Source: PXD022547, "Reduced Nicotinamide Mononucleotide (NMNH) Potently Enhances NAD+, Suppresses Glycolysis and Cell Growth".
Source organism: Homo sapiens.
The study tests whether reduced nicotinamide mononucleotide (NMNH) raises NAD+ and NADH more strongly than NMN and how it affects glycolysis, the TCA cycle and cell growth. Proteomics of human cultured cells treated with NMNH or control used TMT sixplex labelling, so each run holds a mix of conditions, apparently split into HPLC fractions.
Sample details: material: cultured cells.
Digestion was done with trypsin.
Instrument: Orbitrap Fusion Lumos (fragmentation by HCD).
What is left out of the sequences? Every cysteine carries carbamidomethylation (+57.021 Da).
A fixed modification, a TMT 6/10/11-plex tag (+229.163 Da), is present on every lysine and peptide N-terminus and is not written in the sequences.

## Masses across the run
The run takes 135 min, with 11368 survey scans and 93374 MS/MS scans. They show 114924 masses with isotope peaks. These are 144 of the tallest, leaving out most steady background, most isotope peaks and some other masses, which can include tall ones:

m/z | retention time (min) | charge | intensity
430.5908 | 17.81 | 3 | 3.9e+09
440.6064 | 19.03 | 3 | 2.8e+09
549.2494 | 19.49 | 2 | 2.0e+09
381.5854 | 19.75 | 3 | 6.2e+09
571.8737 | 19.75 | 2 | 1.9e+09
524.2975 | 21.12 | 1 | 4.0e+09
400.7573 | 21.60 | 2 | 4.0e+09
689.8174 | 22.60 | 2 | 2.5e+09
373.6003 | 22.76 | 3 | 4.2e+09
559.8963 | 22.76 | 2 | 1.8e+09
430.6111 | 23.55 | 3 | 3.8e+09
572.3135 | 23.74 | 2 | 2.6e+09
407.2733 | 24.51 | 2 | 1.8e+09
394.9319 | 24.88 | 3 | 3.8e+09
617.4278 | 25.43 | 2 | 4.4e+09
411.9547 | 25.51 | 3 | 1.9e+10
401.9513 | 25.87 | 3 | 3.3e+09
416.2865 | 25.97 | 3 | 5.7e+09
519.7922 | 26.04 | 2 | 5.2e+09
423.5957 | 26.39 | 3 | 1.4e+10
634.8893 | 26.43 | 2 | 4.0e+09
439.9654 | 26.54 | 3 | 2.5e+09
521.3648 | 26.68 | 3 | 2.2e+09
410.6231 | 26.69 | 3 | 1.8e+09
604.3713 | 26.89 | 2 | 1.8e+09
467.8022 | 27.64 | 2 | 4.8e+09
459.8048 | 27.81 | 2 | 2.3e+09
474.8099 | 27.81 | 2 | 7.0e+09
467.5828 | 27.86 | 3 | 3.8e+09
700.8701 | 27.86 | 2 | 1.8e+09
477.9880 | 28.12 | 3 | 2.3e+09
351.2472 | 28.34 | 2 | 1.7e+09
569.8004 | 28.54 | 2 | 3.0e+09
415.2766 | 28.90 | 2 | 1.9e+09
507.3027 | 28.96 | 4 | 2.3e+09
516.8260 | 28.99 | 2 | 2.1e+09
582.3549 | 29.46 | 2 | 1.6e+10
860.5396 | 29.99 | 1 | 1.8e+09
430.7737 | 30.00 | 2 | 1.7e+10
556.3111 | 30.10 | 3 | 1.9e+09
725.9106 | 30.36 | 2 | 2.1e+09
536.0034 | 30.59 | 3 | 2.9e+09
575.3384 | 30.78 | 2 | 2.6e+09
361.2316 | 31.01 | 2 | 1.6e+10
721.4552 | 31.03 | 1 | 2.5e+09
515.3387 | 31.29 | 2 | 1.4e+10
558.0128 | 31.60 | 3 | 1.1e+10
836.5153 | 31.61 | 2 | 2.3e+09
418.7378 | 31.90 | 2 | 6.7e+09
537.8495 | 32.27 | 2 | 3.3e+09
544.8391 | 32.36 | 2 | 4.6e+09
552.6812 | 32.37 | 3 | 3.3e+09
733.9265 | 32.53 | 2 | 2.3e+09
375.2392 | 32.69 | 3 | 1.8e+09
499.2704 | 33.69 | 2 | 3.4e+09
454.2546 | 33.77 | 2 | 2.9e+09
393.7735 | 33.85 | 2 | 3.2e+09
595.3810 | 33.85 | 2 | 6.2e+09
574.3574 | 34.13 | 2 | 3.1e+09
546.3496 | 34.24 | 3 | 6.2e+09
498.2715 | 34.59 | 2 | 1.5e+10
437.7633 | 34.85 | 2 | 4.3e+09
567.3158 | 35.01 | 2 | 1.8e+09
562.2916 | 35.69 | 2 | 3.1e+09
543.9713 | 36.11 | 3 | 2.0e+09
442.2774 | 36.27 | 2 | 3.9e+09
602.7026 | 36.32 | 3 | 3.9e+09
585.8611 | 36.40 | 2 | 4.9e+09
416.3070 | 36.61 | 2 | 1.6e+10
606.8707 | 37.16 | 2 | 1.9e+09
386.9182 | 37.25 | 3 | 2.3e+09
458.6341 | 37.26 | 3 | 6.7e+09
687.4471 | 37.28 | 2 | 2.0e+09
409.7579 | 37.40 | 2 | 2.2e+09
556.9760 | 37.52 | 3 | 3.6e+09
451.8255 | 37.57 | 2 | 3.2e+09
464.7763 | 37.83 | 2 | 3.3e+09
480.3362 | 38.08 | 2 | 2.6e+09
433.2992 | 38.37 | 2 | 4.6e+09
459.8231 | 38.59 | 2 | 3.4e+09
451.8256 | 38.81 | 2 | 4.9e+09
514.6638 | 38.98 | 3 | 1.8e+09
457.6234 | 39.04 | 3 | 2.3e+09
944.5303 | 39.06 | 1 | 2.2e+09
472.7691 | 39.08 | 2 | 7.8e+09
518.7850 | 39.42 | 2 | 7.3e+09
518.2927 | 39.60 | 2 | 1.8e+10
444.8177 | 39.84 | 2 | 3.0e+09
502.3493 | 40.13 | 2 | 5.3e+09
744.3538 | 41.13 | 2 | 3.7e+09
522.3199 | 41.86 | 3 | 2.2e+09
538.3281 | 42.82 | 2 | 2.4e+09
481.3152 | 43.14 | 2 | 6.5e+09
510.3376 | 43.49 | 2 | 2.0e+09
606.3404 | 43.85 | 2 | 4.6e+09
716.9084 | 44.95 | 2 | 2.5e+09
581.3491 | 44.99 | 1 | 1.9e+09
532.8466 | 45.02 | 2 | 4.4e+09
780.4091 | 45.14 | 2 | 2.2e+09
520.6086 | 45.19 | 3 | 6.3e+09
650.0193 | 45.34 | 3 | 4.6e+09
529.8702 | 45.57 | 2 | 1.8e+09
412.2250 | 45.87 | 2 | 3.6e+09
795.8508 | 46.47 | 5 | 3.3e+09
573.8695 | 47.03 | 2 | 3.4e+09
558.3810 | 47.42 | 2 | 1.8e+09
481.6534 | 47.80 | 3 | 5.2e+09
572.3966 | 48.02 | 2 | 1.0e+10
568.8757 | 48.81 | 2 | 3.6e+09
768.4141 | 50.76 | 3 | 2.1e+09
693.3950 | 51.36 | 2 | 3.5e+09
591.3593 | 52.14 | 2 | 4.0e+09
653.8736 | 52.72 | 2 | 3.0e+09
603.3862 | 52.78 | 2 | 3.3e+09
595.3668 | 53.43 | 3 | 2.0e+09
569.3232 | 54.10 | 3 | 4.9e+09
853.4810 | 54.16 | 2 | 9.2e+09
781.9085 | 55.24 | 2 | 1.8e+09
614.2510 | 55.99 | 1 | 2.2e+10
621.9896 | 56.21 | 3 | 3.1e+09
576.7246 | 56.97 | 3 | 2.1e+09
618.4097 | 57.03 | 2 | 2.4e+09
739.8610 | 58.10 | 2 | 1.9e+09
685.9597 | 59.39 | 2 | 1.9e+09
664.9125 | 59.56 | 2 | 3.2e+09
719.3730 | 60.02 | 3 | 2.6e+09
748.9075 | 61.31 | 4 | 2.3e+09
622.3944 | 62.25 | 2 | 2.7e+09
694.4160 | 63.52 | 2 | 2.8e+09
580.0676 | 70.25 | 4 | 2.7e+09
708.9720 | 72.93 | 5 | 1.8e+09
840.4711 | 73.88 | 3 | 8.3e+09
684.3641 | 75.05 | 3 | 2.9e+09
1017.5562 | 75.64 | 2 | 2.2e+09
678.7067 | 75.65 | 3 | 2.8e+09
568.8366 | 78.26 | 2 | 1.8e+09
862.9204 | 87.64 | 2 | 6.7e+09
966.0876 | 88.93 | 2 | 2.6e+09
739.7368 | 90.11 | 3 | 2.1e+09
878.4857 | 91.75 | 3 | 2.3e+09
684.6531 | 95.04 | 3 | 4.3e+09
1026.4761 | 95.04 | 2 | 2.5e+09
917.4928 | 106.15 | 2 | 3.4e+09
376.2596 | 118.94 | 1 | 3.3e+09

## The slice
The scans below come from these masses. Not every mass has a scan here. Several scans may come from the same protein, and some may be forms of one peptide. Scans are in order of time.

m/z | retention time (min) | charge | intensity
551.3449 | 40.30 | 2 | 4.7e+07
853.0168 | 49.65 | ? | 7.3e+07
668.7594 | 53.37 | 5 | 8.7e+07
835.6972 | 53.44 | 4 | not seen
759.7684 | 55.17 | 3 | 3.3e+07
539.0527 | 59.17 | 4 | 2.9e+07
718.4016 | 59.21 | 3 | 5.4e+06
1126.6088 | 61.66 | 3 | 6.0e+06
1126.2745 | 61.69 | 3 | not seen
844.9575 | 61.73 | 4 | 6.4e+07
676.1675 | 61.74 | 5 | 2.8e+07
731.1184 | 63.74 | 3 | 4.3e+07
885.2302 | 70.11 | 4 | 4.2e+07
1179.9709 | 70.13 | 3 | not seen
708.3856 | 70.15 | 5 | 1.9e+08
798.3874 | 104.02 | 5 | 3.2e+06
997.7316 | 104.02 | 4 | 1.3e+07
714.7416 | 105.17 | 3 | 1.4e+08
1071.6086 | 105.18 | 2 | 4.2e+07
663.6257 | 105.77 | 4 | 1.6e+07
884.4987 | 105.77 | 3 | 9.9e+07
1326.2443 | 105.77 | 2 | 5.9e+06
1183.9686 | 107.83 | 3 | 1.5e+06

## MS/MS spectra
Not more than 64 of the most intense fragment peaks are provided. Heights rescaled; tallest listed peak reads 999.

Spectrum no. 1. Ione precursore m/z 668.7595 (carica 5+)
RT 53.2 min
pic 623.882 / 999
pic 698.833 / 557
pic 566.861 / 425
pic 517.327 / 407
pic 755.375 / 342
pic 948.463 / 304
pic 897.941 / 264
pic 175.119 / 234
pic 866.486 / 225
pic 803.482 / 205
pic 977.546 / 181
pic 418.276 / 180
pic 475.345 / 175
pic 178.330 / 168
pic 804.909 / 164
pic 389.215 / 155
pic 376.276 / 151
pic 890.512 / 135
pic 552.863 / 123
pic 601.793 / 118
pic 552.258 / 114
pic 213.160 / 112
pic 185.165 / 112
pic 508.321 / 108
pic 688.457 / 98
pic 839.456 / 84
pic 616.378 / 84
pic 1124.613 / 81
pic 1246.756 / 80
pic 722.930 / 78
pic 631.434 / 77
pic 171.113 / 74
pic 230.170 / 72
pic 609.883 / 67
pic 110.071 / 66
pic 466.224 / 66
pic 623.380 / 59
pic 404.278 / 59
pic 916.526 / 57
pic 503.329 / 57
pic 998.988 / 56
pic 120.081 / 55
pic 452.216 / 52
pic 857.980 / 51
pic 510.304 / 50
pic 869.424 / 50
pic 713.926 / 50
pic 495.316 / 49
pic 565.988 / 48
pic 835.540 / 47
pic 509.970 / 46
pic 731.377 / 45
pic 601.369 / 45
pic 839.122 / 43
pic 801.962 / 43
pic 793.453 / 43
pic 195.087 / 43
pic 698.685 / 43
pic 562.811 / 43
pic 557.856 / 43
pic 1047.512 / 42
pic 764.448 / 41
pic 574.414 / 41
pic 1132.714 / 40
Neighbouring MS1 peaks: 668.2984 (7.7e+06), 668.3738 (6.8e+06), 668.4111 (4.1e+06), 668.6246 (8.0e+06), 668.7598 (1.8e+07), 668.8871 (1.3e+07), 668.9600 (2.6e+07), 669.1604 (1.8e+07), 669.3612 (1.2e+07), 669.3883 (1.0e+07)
Shortlist:
- KTFPTVNPTTGEVIGHVAEGDRADVDR - 0.99
From: Aldehyde dehydrogenase X, mitochondrial (ALDH1B1, P30837)
What each peak is: 623.882 b7 2+; 698.833 y13 2+; 566.861 b6 2+; 517.327 b5 2+; 755.375 y14 2+; 948.463 y18 2+; 897.941 y17 2+; 175.119 y1; 866.486 b12 2+; 418.276 b3 2+; 804.909 y15 2+; 389.215 y3; 601.793 y11 2+; 552.258 y10 2+; 213.160 internal VI; 185.165 internal VI-CO; 508.321 b5-H2O 2+; 1246.756 b7; 722.930 b9 2+; 171.113 internal IG; 230.170 intact tag; 110.071 imm(H); 466.224 y13 3+; 998.988 y19 2+; 120.081 imm(F); 452.216 y8 2+; 857.980 b12-NH3 2+; 869.424 y16 2+; 713.926 b9-H2O 2+; 835.540 b3; 731.377 y6; 801.962 b11 2+; 793.453 b11-NH3 2+; 195.087 internal GH; 698.685 y20 3+; 557.856 b6-H2O 2+; 1047.512 y20 2+; 764.448 b10-H2O 2+; 1132.714 b6

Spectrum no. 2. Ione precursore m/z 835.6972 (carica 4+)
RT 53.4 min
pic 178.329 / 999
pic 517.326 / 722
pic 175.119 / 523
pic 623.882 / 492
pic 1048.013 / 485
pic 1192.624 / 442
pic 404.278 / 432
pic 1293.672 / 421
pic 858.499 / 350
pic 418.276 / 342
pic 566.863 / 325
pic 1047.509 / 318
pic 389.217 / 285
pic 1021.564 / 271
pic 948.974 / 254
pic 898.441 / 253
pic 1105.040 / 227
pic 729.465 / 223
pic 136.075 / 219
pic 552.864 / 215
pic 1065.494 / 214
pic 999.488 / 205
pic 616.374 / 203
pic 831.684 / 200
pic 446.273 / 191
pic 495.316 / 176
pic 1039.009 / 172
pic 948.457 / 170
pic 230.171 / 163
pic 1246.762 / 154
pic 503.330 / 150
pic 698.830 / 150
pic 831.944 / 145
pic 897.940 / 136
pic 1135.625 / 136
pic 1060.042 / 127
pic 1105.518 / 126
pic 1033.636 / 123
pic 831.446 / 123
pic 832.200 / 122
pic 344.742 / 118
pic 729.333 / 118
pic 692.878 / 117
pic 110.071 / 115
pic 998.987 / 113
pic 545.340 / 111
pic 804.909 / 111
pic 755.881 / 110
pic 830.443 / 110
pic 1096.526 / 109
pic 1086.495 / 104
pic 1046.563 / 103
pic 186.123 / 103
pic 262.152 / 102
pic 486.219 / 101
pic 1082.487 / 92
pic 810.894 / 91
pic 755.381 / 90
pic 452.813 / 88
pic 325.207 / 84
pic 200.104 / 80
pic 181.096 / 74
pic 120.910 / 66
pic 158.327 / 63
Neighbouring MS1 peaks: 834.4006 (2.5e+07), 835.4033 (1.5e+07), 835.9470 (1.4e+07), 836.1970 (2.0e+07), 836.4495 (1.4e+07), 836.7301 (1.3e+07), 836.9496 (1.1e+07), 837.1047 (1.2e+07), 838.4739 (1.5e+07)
The same neutral mass as scan 1, at another charge and at about the same time. Shared peaks include that scan's y3, y13 2+, y14 2+, y15 2+, y17 2+, y18 2+, y19 2+ and y20 2+.
Shortlist:
- KTFPTVNPTTGEVIGHVAEGDRADVDR - 0.99
From: Aldehyde dehydrogenase X, mitochondrial (ALDH1B1, P30837)
What each peak is: 517.326 b5 2+; 175.119 y1; 623.882 b7 2+; 1048.013 y20 2+ isotope; 418.276 b3 2+; 566.863 b6 2+; 1047.509 y20 2+; 389.217 y3; 898.441 y17 2+ isotope; 999.488 y19 2+ isotope; 1039.009 y20-NH3 2+; 948.457 y18 2+; 230.171 intact tag; 1246.762 b7; 698.830 y13 2+; 897.940 y17 2+; 1033.636 b5; 831.446 p-NH3 4+; 344.742 b2 2+; 110.071 imm(H); 998.987 y19 2+; 804.909 y15 2+; 755.881 y14 2+ isotope; 1086.495 y10-NH3; 486.219 internal PTTGE; 755.381 y14 2+

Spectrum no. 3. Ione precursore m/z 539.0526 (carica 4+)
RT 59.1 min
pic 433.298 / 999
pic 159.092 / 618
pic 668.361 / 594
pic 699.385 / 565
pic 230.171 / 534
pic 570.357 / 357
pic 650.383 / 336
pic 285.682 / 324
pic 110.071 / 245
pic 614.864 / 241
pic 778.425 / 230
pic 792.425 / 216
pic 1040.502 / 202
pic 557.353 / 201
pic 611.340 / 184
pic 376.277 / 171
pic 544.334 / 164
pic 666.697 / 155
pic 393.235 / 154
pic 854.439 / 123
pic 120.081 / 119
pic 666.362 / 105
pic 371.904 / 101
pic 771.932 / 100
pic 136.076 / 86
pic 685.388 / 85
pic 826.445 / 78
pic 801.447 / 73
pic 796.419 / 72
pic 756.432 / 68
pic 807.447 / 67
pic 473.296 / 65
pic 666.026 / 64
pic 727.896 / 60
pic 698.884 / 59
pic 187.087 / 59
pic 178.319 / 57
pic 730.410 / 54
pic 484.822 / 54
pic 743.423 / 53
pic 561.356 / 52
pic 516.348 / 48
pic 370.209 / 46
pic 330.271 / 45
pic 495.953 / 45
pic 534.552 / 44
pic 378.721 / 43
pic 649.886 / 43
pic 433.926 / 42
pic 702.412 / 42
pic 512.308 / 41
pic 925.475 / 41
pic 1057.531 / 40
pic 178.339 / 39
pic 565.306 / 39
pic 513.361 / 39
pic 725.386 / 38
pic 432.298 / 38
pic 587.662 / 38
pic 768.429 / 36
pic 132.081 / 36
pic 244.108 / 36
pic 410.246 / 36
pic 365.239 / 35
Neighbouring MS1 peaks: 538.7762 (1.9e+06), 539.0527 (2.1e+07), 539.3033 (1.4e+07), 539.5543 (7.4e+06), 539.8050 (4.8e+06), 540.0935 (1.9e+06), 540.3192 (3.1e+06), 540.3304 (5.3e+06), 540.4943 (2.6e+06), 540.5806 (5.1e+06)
Shortlist:
- YFAGWADKWHGK - 0.99
From: Aldehyde dehydrogenase X, mitochondrial (ALDH1B1, P30837)
What each peak is: 433.298 y2; 159.092 imm(W); 668.361 b4; 699.385 b8 2+; 230.171 intact tag; 570.357 y3; 650.383 y7 2+; 285.682 y3 2+; 110.071 imm(H); 614.864 y6 2+; 792.425 b9 2+; 1040.502 b7; 557.353 y5 2+; 611.340 b3; 376.277 y1; 393.235 b1; 854.439 b5; 120.081 imm(F); 371.904 y5 3+; 771.932 y9 2+; 136.076 imm(Y); 826.445 a5; 756.432 y4; 807.447 y10 2+; 473.296 internal DK; 730.410 internal WADK; 743.423 y8 2+; 370.209 y4-NH3 2+; 495.953 y8 3+; 534.552 p-H2O 4+; 378.721 y4 2+; 433.926 y7 3+; 512.308 a2; 925.475 b6; 587.662 y11 3+; 244.108 internal GW; 410.246 y6 3+; 365.239 a1

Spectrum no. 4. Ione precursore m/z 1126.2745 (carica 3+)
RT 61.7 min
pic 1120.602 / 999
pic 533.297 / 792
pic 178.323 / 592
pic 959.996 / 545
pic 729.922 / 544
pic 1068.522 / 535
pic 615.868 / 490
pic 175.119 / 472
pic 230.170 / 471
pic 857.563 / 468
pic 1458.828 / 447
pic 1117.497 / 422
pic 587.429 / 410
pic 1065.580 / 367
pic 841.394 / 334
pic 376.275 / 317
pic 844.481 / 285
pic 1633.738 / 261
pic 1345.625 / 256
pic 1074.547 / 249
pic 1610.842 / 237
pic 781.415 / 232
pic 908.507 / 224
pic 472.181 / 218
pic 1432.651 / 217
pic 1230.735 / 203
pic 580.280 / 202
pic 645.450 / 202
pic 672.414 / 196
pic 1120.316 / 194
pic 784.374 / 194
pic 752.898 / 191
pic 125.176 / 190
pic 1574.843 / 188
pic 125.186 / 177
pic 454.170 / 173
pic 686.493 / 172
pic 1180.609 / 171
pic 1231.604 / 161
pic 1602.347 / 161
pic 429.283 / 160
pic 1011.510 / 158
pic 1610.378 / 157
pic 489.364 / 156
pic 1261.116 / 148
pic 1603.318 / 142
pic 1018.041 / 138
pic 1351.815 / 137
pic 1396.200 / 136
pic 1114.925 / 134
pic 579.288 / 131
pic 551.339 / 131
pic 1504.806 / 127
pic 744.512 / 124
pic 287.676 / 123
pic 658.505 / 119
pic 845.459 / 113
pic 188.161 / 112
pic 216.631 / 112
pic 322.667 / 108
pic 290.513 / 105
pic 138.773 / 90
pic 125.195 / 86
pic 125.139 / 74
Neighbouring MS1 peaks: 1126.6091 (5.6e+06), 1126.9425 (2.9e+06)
Shortlist:
- KVGNPFELDTQQGPQVDKEQFER - 0.99
From: Aldehyde dehydrogenase X, mitochondrial (ALDH1B1, P30837)
What each peak is: 1120.602 p-NH3 3+; 533.297 y6 2+; 959.996 y14 2+; 729.922 b9 2+; 615.868 b7 2+; 175.119 y1; 230.170 intact tag; 857.563 b4; 1458.828 b9; 587.429 b1; 1065.580 y6; 844.481 b11 2+; 781.415 y11 2+; 908.507 b12 2+; 1230.735 b7; 672.414 b8 2+; 752.898 y10 2+; 686.493 b2; 1180.609 y7; 429.283 b4 2+; 579.288 y4; 551.339 b6 2+; 1504.806 y10; 658.505 a2

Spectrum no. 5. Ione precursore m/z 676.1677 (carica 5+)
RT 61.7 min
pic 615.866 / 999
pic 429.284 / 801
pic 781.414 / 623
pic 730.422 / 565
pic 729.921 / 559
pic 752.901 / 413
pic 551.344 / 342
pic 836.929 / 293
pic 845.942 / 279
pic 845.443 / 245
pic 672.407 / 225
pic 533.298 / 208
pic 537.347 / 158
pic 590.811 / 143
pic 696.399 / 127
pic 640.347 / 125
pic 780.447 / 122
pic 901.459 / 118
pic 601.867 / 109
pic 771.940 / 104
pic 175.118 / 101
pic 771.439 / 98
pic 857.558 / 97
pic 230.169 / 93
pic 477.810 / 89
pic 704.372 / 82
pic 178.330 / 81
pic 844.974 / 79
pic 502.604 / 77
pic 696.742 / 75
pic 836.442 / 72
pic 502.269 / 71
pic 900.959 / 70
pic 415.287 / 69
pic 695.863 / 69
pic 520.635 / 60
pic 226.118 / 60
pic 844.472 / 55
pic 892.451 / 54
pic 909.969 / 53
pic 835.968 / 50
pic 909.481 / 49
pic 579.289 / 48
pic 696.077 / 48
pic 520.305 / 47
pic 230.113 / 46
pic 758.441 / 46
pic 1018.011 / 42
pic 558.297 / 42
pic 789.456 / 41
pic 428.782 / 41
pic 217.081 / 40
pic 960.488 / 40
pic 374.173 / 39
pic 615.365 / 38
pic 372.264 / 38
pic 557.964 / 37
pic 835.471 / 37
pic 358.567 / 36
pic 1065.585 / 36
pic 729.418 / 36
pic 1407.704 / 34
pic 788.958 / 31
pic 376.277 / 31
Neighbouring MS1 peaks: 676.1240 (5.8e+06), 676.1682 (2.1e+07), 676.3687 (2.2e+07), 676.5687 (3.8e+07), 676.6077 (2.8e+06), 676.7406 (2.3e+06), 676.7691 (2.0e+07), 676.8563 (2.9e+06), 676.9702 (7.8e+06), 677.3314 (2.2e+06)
The same neutral mass as scan 4, at another charge and at about the same time. Recurring here: scan 4's b9 2+, b11 2+, y1, y4, y6, y6 2+, y10 2+ and y11 2+.
Shortlist:
- KVGNPFELDTQQGPQVDKEQFER - 0.99
From: Aldehyde dehydrogenase X, mitochondrial (ALDH1B1, P30837)
What each peak is: 615.866 b7 2+; 429.284 b4 2+; 781.414 y11 2+; 730.422 b9 2+ isotope; 729.921 b9 2+; 752.901 y10 2+; 551.344 b6 2+; 836.929 y12-NH3 2+; 845.942 y12 2+ isotope; 845.443 y12 2+; 672.407 b8 2+; 533.298 y6 2+; 590.811 y7 2+; 640.347 y8 2+; 780.447 b10 2+; 901.459 y13-NH3 2+ isotope; 771.940 b10-NH3 2+; 175.118 y1; 771.439 b10-H2O 2+; 857.558 b4; 230.169 intact tag; 477.810 b5 2+; 704.372 y9 2+; 844.974 b11 2+ isotope; 502.604 y10 3+ isotope; 836.442 y12-H2O 2+; 502.269 y10 3+; 900.959 y13-NH3 2+; 695.863 y9-NH3 2+; 226.118 y3 2+; 844.472 b11 2+; 835.968 b11-NH3 2+; 909.481 y13 2+; 579.289 y4; 230.113 internal TQ; 217.081 internal DT; 374.173 internal PFE; 615.365 internal KEQ; 372.264 b3 2+; 835.471 b11-H2O 2+; 1065.585 y6

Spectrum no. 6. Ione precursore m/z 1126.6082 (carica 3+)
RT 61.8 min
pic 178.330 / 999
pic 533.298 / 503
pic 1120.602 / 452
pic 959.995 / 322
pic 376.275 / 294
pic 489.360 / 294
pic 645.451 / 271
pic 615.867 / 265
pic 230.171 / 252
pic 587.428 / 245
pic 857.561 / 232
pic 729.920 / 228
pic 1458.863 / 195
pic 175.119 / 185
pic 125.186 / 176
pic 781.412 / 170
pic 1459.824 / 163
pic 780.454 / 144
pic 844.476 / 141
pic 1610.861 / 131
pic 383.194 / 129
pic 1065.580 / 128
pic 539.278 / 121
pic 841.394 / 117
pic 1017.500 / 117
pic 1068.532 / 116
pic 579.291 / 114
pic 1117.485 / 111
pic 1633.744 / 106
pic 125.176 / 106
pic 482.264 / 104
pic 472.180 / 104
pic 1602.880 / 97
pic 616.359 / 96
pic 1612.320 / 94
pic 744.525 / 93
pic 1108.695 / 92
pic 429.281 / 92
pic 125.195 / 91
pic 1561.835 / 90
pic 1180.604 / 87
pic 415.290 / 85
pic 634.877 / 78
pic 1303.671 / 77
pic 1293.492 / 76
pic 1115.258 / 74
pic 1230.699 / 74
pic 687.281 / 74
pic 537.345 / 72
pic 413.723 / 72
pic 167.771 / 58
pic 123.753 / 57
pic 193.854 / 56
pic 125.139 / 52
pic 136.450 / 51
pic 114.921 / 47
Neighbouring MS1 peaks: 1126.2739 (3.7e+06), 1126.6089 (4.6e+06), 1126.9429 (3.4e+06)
Shortlist:
- KVGNPFELDTQQGPQVDKEQFER with an M+1 precursor - 0.99
From: Aldehyde dehydrogenase X, mitochondrial (ALDH1B1, P30837)
What each peak is: 533.298 y6 2+; 1120.602 p-NH3 3+; 959.995 y14 2+; 615.867 b7 2+; 230.171 intact tag; 587.428 b1; 857.561 b4; 729.920 b9 2+; 175.119 y1; 781.412 y11 2+; 780.454 b10 2+; 844.476 b11 2+; 1065.580 y6; 1017.500 y15 2+; 579.291 y4; 429.281 b4 2+; 1561.835 y11; 1180.604 y7

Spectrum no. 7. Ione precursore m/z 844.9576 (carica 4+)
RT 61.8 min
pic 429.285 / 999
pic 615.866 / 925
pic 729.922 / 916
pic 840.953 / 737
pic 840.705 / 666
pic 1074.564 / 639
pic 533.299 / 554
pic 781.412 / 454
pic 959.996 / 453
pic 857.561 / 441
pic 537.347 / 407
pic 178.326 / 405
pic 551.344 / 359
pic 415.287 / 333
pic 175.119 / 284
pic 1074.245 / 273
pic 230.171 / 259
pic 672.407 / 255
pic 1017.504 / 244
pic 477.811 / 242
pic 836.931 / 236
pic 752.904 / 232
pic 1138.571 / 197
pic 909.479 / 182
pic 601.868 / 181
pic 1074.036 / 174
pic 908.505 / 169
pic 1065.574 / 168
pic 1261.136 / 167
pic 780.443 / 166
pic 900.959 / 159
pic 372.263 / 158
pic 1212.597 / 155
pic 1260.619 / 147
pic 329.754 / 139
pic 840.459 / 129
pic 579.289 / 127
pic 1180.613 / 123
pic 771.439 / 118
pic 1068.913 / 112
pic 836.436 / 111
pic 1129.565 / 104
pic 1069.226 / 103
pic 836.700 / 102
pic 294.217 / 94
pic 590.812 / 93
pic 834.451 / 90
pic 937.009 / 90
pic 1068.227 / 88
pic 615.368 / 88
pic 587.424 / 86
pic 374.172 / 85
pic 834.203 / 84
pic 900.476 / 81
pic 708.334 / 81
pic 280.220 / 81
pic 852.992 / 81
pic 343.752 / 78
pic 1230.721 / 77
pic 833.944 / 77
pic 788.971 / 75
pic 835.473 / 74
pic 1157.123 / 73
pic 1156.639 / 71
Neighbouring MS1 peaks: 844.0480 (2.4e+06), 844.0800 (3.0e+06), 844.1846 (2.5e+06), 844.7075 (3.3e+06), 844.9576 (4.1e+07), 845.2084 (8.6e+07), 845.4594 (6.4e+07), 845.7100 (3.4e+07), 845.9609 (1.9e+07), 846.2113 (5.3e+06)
The same neutral mass as scan 4, in a different charge state and at about the same time. Recurring here: that scan's b12 2+, y1, y4, y6 2+, y7, y10 2+, y11 2+ and y14 2+.
Shortlist:
- KVGNPFELDTQQGPQVDKEQFER - 0.99
From: Aldehyde dehydrogenase X, mitochondrial (ALDH1B1, P30837)
What each peak is: 429.285 b4 2+; 615.866 b7 2+; 729.922 b9 2+; 840.953 p-NH3 4+ isotope; 840.705 p-NH3 4+; 533.299 y6 2+; 781.412 y11 2+; 959.996 y14 2+; 857.561 b4; 551.344 b6 2+; 175.119 y1; 230.171 intact tag; 672.407 b8 2+; 1017.504 y15 2+; 477.811 b5 2+; 836.931 y12-NH3 2+; 752.904 y10 2+; 1138.571 y17 2+; 909.479 y13 2+; 908.505 b12 2+; 780.443 b10 2+; 900.959 y13-NH3 2+; 372.263 b3 2+; 1260.619 y19 2+; 840.459 p-H2O 4+; 579.289 y4; 1180.613 y7; 771.439 b10-H2O 2+; 836.436 y12-H2O 2+; 1129.565 y17-H2O 2+; 294.217 b1 2+; 590.812 y7 2+; 937.009 b13 2+; 1068.227 b22 3+; 615.368 internal KEQ; 587.424 b1; 374.172 internal PFE; 900.476 y13-H2O 2+; 708.334 y5; 343.752 b2 2+; 1230.721 b7; 835.473 b11-H2O 2+

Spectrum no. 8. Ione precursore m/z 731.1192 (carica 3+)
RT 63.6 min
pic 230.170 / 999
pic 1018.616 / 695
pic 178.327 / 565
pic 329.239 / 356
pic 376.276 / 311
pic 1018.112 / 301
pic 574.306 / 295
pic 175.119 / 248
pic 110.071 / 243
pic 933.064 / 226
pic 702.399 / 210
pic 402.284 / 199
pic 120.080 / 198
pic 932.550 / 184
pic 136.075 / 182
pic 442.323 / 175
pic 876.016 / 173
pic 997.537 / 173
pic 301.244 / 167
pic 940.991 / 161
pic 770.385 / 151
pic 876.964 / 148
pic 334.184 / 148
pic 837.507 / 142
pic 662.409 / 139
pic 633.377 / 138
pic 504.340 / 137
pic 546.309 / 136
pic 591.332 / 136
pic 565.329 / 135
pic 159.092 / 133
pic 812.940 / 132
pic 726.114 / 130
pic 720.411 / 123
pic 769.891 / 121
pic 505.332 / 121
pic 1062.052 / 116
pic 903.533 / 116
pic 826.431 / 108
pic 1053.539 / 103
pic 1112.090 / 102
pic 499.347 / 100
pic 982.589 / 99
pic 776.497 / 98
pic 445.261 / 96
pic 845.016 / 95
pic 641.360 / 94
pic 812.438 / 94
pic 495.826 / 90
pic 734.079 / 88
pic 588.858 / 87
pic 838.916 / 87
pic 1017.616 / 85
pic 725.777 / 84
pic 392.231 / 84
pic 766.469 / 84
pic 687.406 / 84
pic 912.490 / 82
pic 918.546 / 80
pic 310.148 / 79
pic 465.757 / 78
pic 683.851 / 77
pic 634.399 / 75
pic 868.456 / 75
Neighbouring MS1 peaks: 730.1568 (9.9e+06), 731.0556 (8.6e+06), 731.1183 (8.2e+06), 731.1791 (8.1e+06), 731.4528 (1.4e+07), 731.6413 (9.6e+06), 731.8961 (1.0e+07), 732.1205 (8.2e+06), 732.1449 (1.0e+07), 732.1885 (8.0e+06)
Shortlist:
- VLGYIQLGQKEGAK - 0.99
From: Aldehyde dehydrogenase X, mitochondrial (ALDH1B1, P30837)
What each peak is: 230.170 intact tag; 329.239 b1; 376.276 y1; 136.075 imm(Y); 442.323 b2; 301.244 a1; 662.409 b4; 633.377 y4; 504.340 y3; 499.347 b3; 495.826 y5 2+

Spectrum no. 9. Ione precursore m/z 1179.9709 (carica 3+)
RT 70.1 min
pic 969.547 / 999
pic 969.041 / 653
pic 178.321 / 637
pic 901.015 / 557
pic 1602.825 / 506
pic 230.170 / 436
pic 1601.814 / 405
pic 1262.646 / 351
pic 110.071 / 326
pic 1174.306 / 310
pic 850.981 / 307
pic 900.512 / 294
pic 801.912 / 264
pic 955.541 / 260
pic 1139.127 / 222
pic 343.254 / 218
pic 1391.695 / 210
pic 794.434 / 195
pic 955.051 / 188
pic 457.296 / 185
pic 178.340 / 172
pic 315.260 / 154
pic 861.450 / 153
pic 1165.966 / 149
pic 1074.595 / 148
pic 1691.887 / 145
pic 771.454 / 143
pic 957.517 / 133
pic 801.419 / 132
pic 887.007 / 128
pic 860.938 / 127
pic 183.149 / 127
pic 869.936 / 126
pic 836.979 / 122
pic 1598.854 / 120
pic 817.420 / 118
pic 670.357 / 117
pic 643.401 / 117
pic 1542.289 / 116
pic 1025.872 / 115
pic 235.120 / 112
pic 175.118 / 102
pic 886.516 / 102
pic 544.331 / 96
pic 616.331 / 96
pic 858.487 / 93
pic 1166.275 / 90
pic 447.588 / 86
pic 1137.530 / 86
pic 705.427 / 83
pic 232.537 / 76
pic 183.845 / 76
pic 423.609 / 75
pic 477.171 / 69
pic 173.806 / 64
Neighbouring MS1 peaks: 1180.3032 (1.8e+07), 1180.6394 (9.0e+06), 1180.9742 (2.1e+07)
Shortlist:
- LNSVQSSERPLFLVHPIEGSTTVFHSLASR - 0.99
From: Fatty acid synthase (FASN, P49327)
What each peak is: 969.547 b15 2+ isotope; 969.041 b15 2+; 901.015 b14 2+ isotope; 1602.825 y15 isotope; 230.170 intact tag; 1601.814 y15; 1262.646 y12; 110.071 imm(H); 1174.306 p-NH3 3+; 850.981 b13 2+; 900.512 b14 2+; 343.254 b1; 1391.695 y13; 794.434 b12 2+; 457.296 b2; 315.260 a1; 771.454 b5; 801.419 y15 2+; 860.938 y16-H2O 2+; 869.936 y16 2+; 817.420 y7; 670.357 y6; 643.401 b4; 235.120 internal HP; 175.118 y1; 544.331 b3; 858.487 b6

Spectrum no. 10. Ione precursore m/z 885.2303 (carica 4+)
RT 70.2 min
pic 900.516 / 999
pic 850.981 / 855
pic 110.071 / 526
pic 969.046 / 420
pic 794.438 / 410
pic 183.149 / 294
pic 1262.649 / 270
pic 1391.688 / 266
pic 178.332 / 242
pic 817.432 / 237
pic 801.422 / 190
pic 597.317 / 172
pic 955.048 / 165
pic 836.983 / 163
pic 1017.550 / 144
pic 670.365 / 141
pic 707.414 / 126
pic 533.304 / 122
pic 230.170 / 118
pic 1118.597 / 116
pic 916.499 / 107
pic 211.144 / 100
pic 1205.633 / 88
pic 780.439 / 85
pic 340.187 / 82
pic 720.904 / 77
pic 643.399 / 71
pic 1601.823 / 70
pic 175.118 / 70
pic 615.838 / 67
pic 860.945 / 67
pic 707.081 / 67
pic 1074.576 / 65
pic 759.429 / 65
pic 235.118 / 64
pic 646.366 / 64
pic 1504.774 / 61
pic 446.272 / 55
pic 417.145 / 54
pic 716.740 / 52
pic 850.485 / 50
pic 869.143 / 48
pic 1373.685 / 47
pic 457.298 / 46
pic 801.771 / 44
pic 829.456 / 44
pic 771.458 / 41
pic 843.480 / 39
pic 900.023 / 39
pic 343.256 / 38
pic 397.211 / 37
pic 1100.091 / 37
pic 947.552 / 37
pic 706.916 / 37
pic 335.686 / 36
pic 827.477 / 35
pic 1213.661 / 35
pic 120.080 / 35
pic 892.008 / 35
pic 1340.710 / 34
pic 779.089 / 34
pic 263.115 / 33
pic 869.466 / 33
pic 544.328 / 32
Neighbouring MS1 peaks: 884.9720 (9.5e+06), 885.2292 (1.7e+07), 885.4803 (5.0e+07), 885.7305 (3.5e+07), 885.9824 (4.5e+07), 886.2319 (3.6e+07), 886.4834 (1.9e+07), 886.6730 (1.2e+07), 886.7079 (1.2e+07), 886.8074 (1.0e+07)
The same neutral mass as scan 9, in a different charge state and at about the same time. Recurring here: that scan's b15 2+, y1, y6, y7, y12, y13, y15 and y15 2+.
Shortlist:
- LNSVQSSERPLFLVHPIEGSTTVFHSLASR - 0.99
From: Fatty acid synthase (FASN, P49327)
What each peak is: 900.516 b14 2+; 850.981 b13 2+; 110.071 imm(H); 969.046 b15 2+; 794.438 b12 2+; 183.149 internal PL-CO; 1262.649 y12; 1391.688 y13; 817.432 y7; 801.422 y15 2+; 1017.550 y9; 670.365 y6; 533.304 y5; 230.170 intact tag; 1118.597 y10; 916.499 y8; 211.144 internal PL; 1205.633 y11; 340.187 internal PIE; 720.904 b11 2+; 643.399 b4; 1601.823 y15; 175.118 y1; 615.838 b9 2+; 860.945 y16-H2O 2+; 759.429 b18 3+; 235.118 internal HP; 646.366 b15 3+; 1504.774 y14; 446.272 y4; 1373.685 y13-H2O; 457.298 b2; 771.458 b5; 343.256 b1; 397.211 internal PIEG; 335.686 y6 2+; 120.080 imm(F); 892.008 b14-NH3 2+; 1340.710 y24 2+; 544.328 b3

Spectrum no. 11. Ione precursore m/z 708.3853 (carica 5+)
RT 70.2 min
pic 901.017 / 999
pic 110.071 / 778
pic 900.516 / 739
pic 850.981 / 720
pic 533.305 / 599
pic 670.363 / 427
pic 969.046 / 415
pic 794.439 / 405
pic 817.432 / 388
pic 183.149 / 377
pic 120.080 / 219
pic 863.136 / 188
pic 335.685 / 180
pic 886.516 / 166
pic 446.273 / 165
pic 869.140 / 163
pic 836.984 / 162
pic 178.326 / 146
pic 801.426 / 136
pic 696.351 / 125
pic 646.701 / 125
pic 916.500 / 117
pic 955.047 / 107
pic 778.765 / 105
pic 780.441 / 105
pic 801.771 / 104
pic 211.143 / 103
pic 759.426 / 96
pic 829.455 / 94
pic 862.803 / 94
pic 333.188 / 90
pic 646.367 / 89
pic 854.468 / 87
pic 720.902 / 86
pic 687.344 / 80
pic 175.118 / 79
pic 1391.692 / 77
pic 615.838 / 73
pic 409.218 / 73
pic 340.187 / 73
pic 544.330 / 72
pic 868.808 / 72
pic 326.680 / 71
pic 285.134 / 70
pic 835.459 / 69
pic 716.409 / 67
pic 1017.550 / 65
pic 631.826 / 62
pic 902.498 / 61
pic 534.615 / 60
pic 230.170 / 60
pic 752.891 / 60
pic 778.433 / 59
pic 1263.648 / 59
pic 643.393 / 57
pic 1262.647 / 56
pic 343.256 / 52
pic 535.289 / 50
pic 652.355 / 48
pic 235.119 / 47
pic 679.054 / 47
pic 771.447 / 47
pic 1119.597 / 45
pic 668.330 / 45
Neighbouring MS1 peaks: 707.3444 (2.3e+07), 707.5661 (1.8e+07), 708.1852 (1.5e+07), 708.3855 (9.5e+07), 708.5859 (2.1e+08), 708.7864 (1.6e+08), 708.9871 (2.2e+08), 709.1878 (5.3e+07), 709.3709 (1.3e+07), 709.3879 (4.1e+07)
Same neutral mass as scan 9, in a different charge state and at about the same time. Recurring here: scan 9's b14 2+, b15 2+, y1, y6, y7, y12, y13 and y15 2+.
Shortlist:
- LNSVQSSERPLFLVHPIEGSTTVFHSLASR - 0.99
From: Fatty acid synthase (FASN, P49327)
What each peak is: 901.017 b14 2+ isotope; 110.071 imm(H); 900.516 b14 2+; 850.981 b13 2+; 533.305 y5; 670.363 y6; 969.046 b15 2+; 794.439 b12 2+; 817.432 y7; 183.149 internal PL-CO; 120.080 imm(F); 335.685 y6 2+; 446.273 y4; 801.426 y15 2+; 696.351 y13 2+; 646.701 b15 3+ isotope; 916.500 y8; 778.765 b19 3+ isotope; 211.143 internal PL; 759.426 b18 3+; 333.188 y3; 646.367 b15 3+; 720.902 b11 2+; 687.344 y13-H2O 2+; 175.118 y1; 1391.692 y13; 615.838 b9 2+; 409.218 y7 2+; 340.187 internal PIE; 544.330 b3; 326.680 y6-H2O 2+; 285.134 internal FH; 716.409 b17 3+; 1017.550 y9; 631.826 y12 2+; 534.615 y15 3+; 230.170 intact tag; 752.891 y14 2+; 778.433 b19 3+; 1263.648 y12 isotope; 643.393 b4; 1262.647 y12; 343.256 b1; 652.355 y6-H2O; 235.119 internal HP

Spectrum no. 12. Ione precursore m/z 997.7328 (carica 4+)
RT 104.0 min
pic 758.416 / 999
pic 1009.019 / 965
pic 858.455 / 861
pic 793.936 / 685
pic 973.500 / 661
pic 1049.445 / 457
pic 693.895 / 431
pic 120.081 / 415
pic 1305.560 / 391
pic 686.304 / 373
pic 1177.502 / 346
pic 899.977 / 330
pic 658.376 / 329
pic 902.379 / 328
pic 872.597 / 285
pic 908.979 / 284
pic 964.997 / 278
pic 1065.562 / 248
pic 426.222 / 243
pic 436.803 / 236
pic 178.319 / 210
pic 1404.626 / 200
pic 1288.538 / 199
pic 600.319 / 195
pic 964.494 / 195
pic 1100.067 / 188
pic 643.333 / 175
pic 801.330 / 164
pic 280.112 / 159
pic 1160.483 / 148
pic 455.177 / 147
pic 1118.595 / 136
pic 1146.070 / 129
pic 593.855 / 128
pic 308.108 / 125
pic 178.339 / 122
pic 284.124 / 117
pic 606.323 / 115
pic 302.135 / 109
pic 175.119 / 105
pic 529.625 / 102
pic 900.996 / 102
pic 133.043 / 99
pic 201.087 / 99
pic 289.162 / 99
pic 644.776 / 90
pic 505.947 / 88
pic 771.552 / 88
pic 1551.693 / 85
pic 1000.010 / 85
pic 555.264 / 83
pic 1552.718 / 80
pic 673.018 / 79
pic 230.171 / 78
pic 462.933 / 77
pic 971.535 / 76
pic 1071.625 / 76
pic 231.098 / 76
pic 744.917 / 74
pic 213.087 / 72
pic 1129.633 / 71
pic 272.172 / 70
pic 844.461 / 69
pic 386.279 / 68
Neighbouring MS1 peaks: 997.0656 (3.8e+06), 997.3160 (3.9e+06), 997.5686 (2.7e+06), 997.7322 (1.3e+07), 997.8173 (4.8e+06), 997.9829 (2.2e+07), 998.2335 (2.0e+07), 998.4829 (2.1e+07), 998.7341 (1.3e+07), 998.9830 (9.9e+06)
Shortlist:
- AKLTPGCEAEAETEAICFFVQQFTDMEHNR - 0.99
From: Fatty acid synthase (FASN, P49327)
What each peak is: 758.416 b10 2+; 1009.019 b15 2+; 858.455 b12 2+; 793.936 b11 2+; 973.500 b14 2+; 1049.445 y8; 693.895 b9 2+; 120.081 imm(F); 1305.560 y10; 686.304 y5; 1177.502 y9; 899.977 b13-H2O 2+; 658.376 b8 2+; 902.379 y7; 872.597 b4; 908.979 b13 2+; 964.997 b14-H2O 2+ isotope; 1065.562 b16 2+; 426.222 y3; 436.803 b4 2+; 1404.626 y11; 1288.538 y10-NH3; 964.494 b14-H2O 2+; 801.330 y6; 280.112 internal CF-CO; 1160.483 y9-NH3; 455.177 internal CFF; 593.855 b7 2+; 308.108 internal CF; 284.124 internal AET-H2O; 302.135 internal AET; 175.119 y1; 133.043 imm(C(cam)); 201.087 internal EA; 289.162 y2; 644.776 y10-NH3 2+; 771.552 b3; 1551.693 y12; 1000.010 b15-H2O 2+; 555.264 y4; 230.171 intact tag; 231.098 internal ET; 213.087 internal ET-H2O; 386.279 b3 2+

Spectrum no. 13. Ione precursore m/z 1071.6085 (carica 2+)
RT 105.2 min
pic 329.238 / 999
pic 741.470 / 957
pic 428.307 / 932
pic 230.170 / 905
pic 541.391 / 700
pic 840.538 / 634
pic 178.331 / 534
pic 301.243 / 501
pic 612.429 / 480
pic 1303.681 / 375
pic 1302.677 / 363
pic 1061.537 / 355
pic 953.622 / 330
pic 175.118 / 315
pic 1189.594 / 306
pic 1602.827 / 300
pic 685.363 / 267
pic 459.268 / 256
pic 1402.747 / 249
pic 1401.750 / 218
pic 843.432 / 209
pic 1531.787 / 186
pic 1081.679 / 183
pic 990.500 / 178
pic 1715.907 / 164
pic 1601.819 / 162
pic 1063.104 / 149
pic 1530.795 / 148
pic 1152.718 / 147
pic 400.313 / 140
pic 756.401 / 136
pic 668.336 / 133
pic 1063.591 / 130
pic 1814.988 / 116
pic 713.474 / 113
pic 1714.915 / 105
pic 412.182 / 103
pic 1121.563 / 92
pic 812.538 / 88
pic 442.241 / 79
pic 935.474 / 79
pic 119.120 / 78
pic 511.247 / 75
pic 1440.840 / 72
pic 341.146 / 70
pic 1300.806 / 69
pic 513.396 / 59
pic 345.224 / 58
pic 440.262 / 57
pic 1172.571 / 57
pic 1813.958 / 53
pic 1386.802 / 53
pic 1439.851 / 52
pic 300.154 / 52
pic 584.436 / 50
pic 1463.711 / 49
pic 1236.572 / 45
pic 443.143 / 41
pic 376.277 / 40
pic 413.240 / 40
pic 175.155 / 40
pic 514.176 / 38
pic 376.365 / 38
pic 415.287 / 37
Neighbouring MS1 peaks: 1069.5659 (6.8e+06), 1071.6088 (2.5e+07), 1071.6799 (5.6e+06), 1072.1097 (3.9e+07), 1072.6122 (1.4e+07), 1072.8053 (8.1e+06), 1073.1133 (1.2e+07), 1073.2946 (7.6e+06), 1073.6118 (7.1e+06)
Shortlist:
- VVLAEVIQAFSAPENAVR - 0.99
From: Protein C10 (C12orf57, Q99622)
What each peak is: 329.238 b1; 741.470 b5; 428.307 b2; 230.170 intact tag; 541.391 b3; 840.538 b6; 301.243 a1; 612.429 b4; 1303.681 y12 isotope; 1302.677 y12; 1061.537 y10; 953.622 b7; 175.118 y1; 1189.594 y11; 1602.827 y15 isotope; 685.363 y6; 459.268 y4; 1402.747 y13 isotope; 1401.750 y13; 843.432 y8; 1531.787 y14 isotope; 1081.679 b8; 990.500 y9; 1715.907 y16 isotope; 1601.819 y15; 1063.104 p-NH3 2+; 1530.795 y14; 1152.718 b9; 400.313 a2; 756.401 y7; 668.336 y6-NH3; 713.474 a5; 1714.915 y16; 412.182 internal APEN; 442.241 y4-NH3; 511.247 internal PENAV; 1440.840 b12-NH3; 341.146 internal PEN; 513.396 a3; 345.224 y3; 1172.571 y11-NH3; 1439.851 b12-H2O; 300.154 internal AEV; 584.436 a4; 413.240 internal VLAE

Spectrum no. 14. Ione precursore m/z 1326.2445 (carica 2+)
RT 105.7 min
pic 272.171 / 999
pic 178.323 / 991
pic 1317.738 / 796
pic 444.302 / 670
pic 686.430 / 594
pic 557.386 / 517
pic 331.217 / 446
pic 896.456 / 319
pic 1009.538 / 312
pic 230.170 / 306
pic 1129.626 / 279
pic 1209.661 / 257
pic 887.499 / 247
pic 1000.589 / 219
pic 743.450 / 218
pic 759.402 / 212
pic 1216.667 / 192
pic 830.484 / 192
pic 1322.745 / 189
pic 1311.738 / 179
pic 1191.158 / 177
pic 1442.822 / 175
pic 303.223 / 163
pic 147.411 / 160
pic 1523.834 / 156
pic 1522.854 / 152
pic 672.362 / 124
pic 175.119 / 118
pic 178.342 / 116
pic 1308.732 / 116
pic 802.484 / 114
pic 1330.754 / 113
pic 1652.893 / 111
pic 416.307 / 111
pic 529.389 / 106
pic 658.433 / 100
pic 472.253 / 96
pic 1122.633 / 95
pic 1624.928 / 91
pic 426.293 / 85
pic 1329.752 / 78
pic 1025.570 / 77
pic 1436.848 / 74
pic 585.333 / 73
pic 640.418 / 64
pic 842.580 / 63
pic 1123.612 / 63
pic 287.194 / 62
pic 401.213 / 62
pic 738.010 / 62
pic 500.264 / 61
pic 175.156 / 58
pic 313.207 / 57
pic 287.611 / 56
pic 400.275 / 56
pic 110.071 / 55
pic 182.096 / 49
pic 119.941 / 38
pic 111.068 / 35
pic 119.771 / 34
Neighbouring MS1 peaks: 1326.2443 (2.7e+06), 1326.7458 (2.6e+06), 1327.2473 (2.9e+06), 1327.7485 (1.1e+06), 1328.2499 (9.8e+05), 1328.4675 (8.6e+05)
Shortlist:
- TLLEGSGLESIISIIHSSLAEPR - 0.99
From: Fatty acid synthase (FASN, P49327)
What each peak is: 272.171 y2; 1317.738 p-NH3 2+; 444.302 b2; 686.430 b4; 557.386 b3; 331.217 b1; 896.456 y8; 1009.538 y9; 230.170 intact tag; 1129.626 b9; 1209.661 y11; 887.499 b7; 1000.589 b8; 743.450 b5; 759.402 y7; 1216.667 b10; 830.484 b6; 1322.745 y12; 1311.738 b11-H2O; 1442.822 b12; 303.223 a1; 1522.854 y14; 672.362 y6; 175.119 y1; 802.484 a6; 1330.754 b11 isotope; 416.307 a2; 529.389 a3; 658.433 a4; 472.253 y4; 1122.633 y10; 1624.928 b14-H2O; 426.293 b2-H2O; 1329.752 b11; 585.333 y5; 401.213 y3; 110.071 imm(H)

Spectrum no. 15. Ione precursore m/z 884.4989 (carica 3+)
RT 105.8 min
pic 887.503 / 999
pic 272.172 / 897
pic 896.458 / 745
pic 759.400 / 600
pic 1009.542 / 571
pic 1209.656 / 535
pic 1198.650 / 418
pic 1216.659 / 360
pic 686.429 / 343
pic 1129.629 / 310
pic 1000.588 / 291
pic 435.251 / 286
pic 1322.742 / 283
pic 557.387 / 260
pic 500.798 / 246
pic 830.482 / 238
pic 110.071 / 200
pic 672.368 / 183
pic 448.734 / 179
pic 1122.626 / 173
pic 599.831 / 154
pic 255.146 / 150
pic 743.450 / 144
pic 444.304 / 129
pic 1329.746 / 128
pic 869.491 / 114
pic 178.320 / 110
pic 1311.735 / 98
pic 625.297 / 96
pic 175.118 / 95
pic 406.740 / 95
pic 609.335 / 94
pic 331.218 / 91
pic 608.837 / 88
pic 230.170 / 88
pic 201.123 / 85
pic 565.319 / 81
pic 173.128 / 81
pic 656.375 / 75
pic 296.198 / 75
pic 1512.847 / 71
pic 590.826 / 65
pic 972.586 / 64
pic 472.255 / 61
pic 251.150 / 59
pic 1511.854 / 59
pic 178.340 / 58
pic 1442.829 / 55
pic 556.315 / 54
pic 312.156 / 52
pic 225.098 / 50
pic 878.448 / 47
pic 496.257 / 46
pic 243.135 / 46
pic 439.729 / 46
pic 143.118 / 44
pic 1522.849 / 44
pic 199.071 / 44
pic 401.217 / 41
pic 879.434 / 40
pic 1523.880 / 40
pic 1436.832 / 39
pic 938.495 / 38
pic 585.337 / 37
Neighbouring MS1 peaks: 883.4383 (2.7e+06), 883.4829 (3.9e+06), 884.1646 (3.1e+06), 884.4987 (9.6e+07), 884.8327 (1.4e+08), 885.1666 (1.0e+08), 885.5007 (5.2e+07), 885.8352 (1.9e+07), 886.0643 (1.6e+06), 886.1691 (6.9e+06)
The same neutral mass as scan 14, in a different charge state and at about the same time. Shared peaks include that scan's y6, y7, y8, y9, y10, y11, y12 and y14.
Shortlist:
- TLLEGSGLESIISIIHSSLAEPR - 0.99
From: Fatty acid synthase (FASN, P49327)
What each peak is: 887.503 b7; 272.172 y2; 896.458 y8; 759.400 y7; 1009.542 y9; 1209.656 y11; 1198.650 b10-H2O; 1216.659 b10; 686.429 b4; 1129.629 b9; 1000.588 b8; 1322.742 y12; 557.387 b3; 830.482 b6; 110.071 imm(H); 672.368 y6; 448.734 y8 2+; 1122.626 y10; 255.146 y2-NH3; 743.450 b5; 444.304 b2; 1329.746 b11; 869.491 b7-H2O; 1311.735 b11-H2O; 175.118 y1; 331.218 b1; 230.170 intact tag; 201.123 internal SI; 173.128 internal SI-CO; 1512.847 b13-H2O isotope; 972.586 a8; 472.255 y4; 251.150 internal IH; 1511.854 b13-H2O; 1442.829 b12; 225.098 internal HS; 878.448 y8-H2O; 243.135 internal LE; 439.729 y8-H2O 2+; 1522.849 y14; 401.217 y3; 879.434 y8-NH3; 585.337 y5

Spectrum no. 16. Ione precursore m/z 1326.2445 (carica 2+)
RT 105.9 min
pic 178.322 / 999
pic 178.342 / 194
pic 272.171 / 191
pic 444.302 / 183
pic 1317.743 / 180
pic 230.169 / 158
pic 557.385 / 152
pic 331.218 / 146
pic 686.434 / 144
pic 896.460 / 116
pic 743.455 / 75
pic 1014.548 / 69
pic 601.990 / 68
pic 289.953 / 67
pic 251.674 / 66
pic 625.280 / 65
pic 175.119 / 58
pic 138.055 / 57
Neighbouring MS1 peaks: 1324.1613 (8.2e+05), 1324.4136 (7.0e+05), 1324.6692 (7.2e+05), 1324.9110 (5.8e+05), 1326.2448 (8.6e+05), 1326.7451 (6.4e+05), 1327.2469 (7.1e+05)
Same precursor as scan 14 and at about the same time. The peaks in common include scan 14's b1, b2, b3, b4, b5, y1, y2 and y8.
Shortlist:
- TLLEGSGLESIISIIHSSLAEPR - 0.90
From: Fatty acid synthase (FASN, P49327)
What each peak is: 272.171 y2; 444.302 b2; 1317.743 p-NH3 2+; 230.169 intact tag; 557.385 b3; 331.218 b1; 686.434 b4; 896.460 y8; 743.455 b5; 175.119 y1

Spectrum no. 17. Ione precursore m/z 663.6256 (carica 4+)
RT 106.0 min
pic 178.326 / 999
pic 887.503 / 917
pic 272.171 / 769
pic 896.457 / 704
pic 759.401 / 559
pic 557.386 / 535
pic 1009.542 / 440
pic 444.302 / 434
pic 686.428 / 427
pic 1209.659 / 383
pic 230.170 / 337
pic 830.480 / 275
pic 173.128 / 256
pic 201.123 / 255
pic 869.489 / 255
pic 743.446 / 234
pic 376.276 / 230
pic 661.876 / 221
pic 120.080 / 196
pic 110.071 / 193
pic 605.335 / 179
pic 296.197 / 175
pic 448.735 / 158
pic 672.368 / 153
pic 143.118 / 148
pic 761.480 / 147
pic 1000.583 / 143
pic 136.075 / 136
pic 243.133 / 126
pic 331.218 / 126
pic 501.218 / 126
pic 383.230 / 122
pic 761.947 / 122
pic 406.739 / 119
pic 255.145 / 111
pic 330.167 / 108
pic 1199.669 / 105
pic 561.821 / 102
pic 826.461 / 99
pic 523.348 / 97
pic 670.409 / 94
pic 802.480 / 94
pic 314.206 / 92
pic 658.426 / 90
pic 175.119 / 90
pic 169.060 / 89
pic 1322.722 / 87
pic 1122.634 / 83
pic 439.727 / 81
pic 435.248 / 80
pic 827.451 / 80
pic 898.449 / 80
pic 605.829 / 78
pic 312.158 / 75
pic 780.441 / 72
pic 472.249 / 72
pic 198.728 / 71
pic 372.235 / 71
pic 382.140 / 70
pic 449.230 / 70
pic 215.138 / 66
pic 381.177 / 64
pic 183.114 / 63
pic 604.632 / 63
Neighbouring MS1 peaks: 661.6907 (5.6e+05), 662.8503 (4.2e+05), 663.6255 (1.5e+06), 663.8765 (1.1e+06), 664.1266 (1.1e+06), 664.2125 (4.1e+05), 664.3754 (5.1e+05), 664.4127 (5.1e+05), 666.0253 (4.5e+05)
The same neutral mass as scan 14, at another charge and at about the same time. Shared peaks include that scan's y2, y4, y6, y7, y8, y9, y10 and y11.
Shortlist:
- TLLEGSGLESIISIIHSSLAEPR - 0.99
From: Fatty acid synthase (FASN, P49327)
What each peak is: 887.503 b7; 272.171 y2; 896.457 y8; 759.401 y7; 557.386 b3; 1009.542 y9; 444.302 b2; 686.428 b4; 1209.659 y11; 230.170 intact tag; 830.480 b6; 173.128 internal SI-CO; 201.123 internal SI; 869.489 b7-H2O; 743.446 b5; 661.876 y12 2+; 110.071 imm(H); 605.335 y11 2+; 296.197 internal SII-H2O; 448.735 y8 2+; 672.368 y6; 1000.583 b8; 243.133 internal LE; 331.218 b1; 255.145 y2-NH3; 330.167 internal LES; 561.821 y10 2+; 826.461 y15 2+; 314.206 internal SII; 175.119 y1; 1122.634 y10; 439.727 y8-H2O 2+; 312.158 internal LES-H2O; 472.249 y4; 215.138 internal LE-CO; 183.114 internal SI-H2O

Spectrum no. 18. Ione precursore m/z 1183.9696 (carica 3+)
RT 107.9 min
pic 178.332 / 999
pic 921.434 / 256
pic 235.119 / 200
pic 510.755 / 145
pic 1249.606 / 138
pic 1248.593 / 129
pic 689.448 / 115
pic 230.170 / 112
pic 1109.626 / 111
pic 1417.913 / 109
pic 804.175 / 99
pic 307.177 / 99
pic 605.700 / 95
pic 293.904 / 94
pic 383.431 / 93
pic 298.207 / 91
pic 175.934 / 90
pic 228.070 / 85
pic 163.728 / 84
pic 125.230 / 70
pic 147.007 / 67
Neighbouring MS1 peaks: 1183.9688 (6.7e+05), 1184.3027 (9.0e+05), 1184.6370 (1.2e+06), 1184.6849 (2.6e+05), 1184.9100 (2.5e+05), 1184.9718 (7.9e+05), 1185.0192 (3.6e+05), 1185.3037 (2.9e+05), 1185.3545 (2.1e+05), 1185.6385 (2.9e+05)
Shortlist:
- MASCLEVLDLFLNQPHMVLSSFVLAEK - 0.60
- another sequence or form - 0.40
From: Fatty acid synthase (FASN, P49327), if the peptide is right
What each peak is: 921.434 b6; 1249.606 b9 isotope; 1248.593 b9; 689.448 y4; 230.170 intact tag; 1109.626 y8

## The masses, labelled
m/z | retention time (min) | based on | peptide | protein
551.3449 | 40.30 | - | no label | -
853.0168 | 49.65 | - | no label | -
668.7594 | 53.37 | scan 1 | KTFPTVNPTTGEVIGHVAEGDRADVDR | ALDH1B1
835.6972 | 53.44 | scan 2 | KTFPTVNPTTGEVIGHVAEGDRADVDR | ALDH1B1
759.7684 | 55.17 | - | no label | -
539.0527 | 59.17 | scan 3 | YFAGWADKWHGK | ALDH1B1
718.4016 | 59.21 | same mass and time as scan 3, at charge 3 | YFAGWADKWHGK | ALDH1B1
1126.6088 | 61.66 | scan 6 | KVGNPFELDTQQGPQVDKEQFER with an M+1 precursor | ALDH1B1
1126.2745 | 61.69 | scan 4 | KVGNPFELDTQQGPQVDKEQFER | ALDH1B1
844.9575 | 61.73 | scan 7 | KVGNPFELDTQQGPQVDKEQFER | ALDH1B1
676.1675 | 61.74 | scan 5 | KVGNPFELDTQQGPQVDKEQFER | ALDH1B1
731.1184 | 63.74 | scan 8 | VLGYIQLGQKEGAK | ALDH1B1
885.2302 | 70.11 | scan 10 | LNSVQSSERPLFLVHPIEGSTTVFHSLASR | FASN
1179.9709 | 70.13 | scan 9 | LNSVQSSERPLFLVHPIEGSTTVFHSLASR | FASN
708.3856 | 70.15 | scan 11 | LNSVQSSERPLFLVHPIEGSTTVFHSLASR | FASN
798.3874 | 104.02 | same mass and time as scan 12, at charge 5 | AKLTPGCEAEAETEAICFFVQQFTDMEHNR | FASN
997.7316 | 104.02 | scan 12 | AKLTPGCEAEAETEAICFFVQQFTDMEHNR | FASN
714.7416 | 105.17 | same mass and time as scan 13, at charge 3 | VVLAEVIQAFSAPENAVR | C12orf57
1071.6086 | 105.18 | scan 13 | VVLAEVIQAFSAPENAVR | C12orf57
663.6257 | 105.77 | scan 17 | TLLEGSGLESIISIIHSSLAEPR | FASN
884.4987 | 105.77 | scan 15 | TLLEGSGLESIISIIHSSLAEPR | FASN
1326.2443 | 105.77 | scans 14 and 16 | TLLEGSGLESIISIIHSSLAEPR | FASN
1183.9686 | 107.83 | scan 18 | MASCLEVLDLFLNQPHMVLSSFVLAEK (uncertain) | FASN, if the peptide is right

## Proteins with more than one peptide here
- Scans 1, 2, 3, 4, 5, 6, 7 and 8: 4 peptides of Aldehyde dehydrogenase X, mitochondrial (ALDH1B1, P30837). These scans cover residues 52-78, 148-159 and 347-383 of its 517 residues.
- Scans 9, 10, 11, 12, 14, 15, 16 and 17: 3 peptides of Fatty acid synthase (FASN, P49327). These scans cover residues 2234-2263, 2353-2382 and 2483-2505 of its 2511 residues. Scan 18 may belong here too.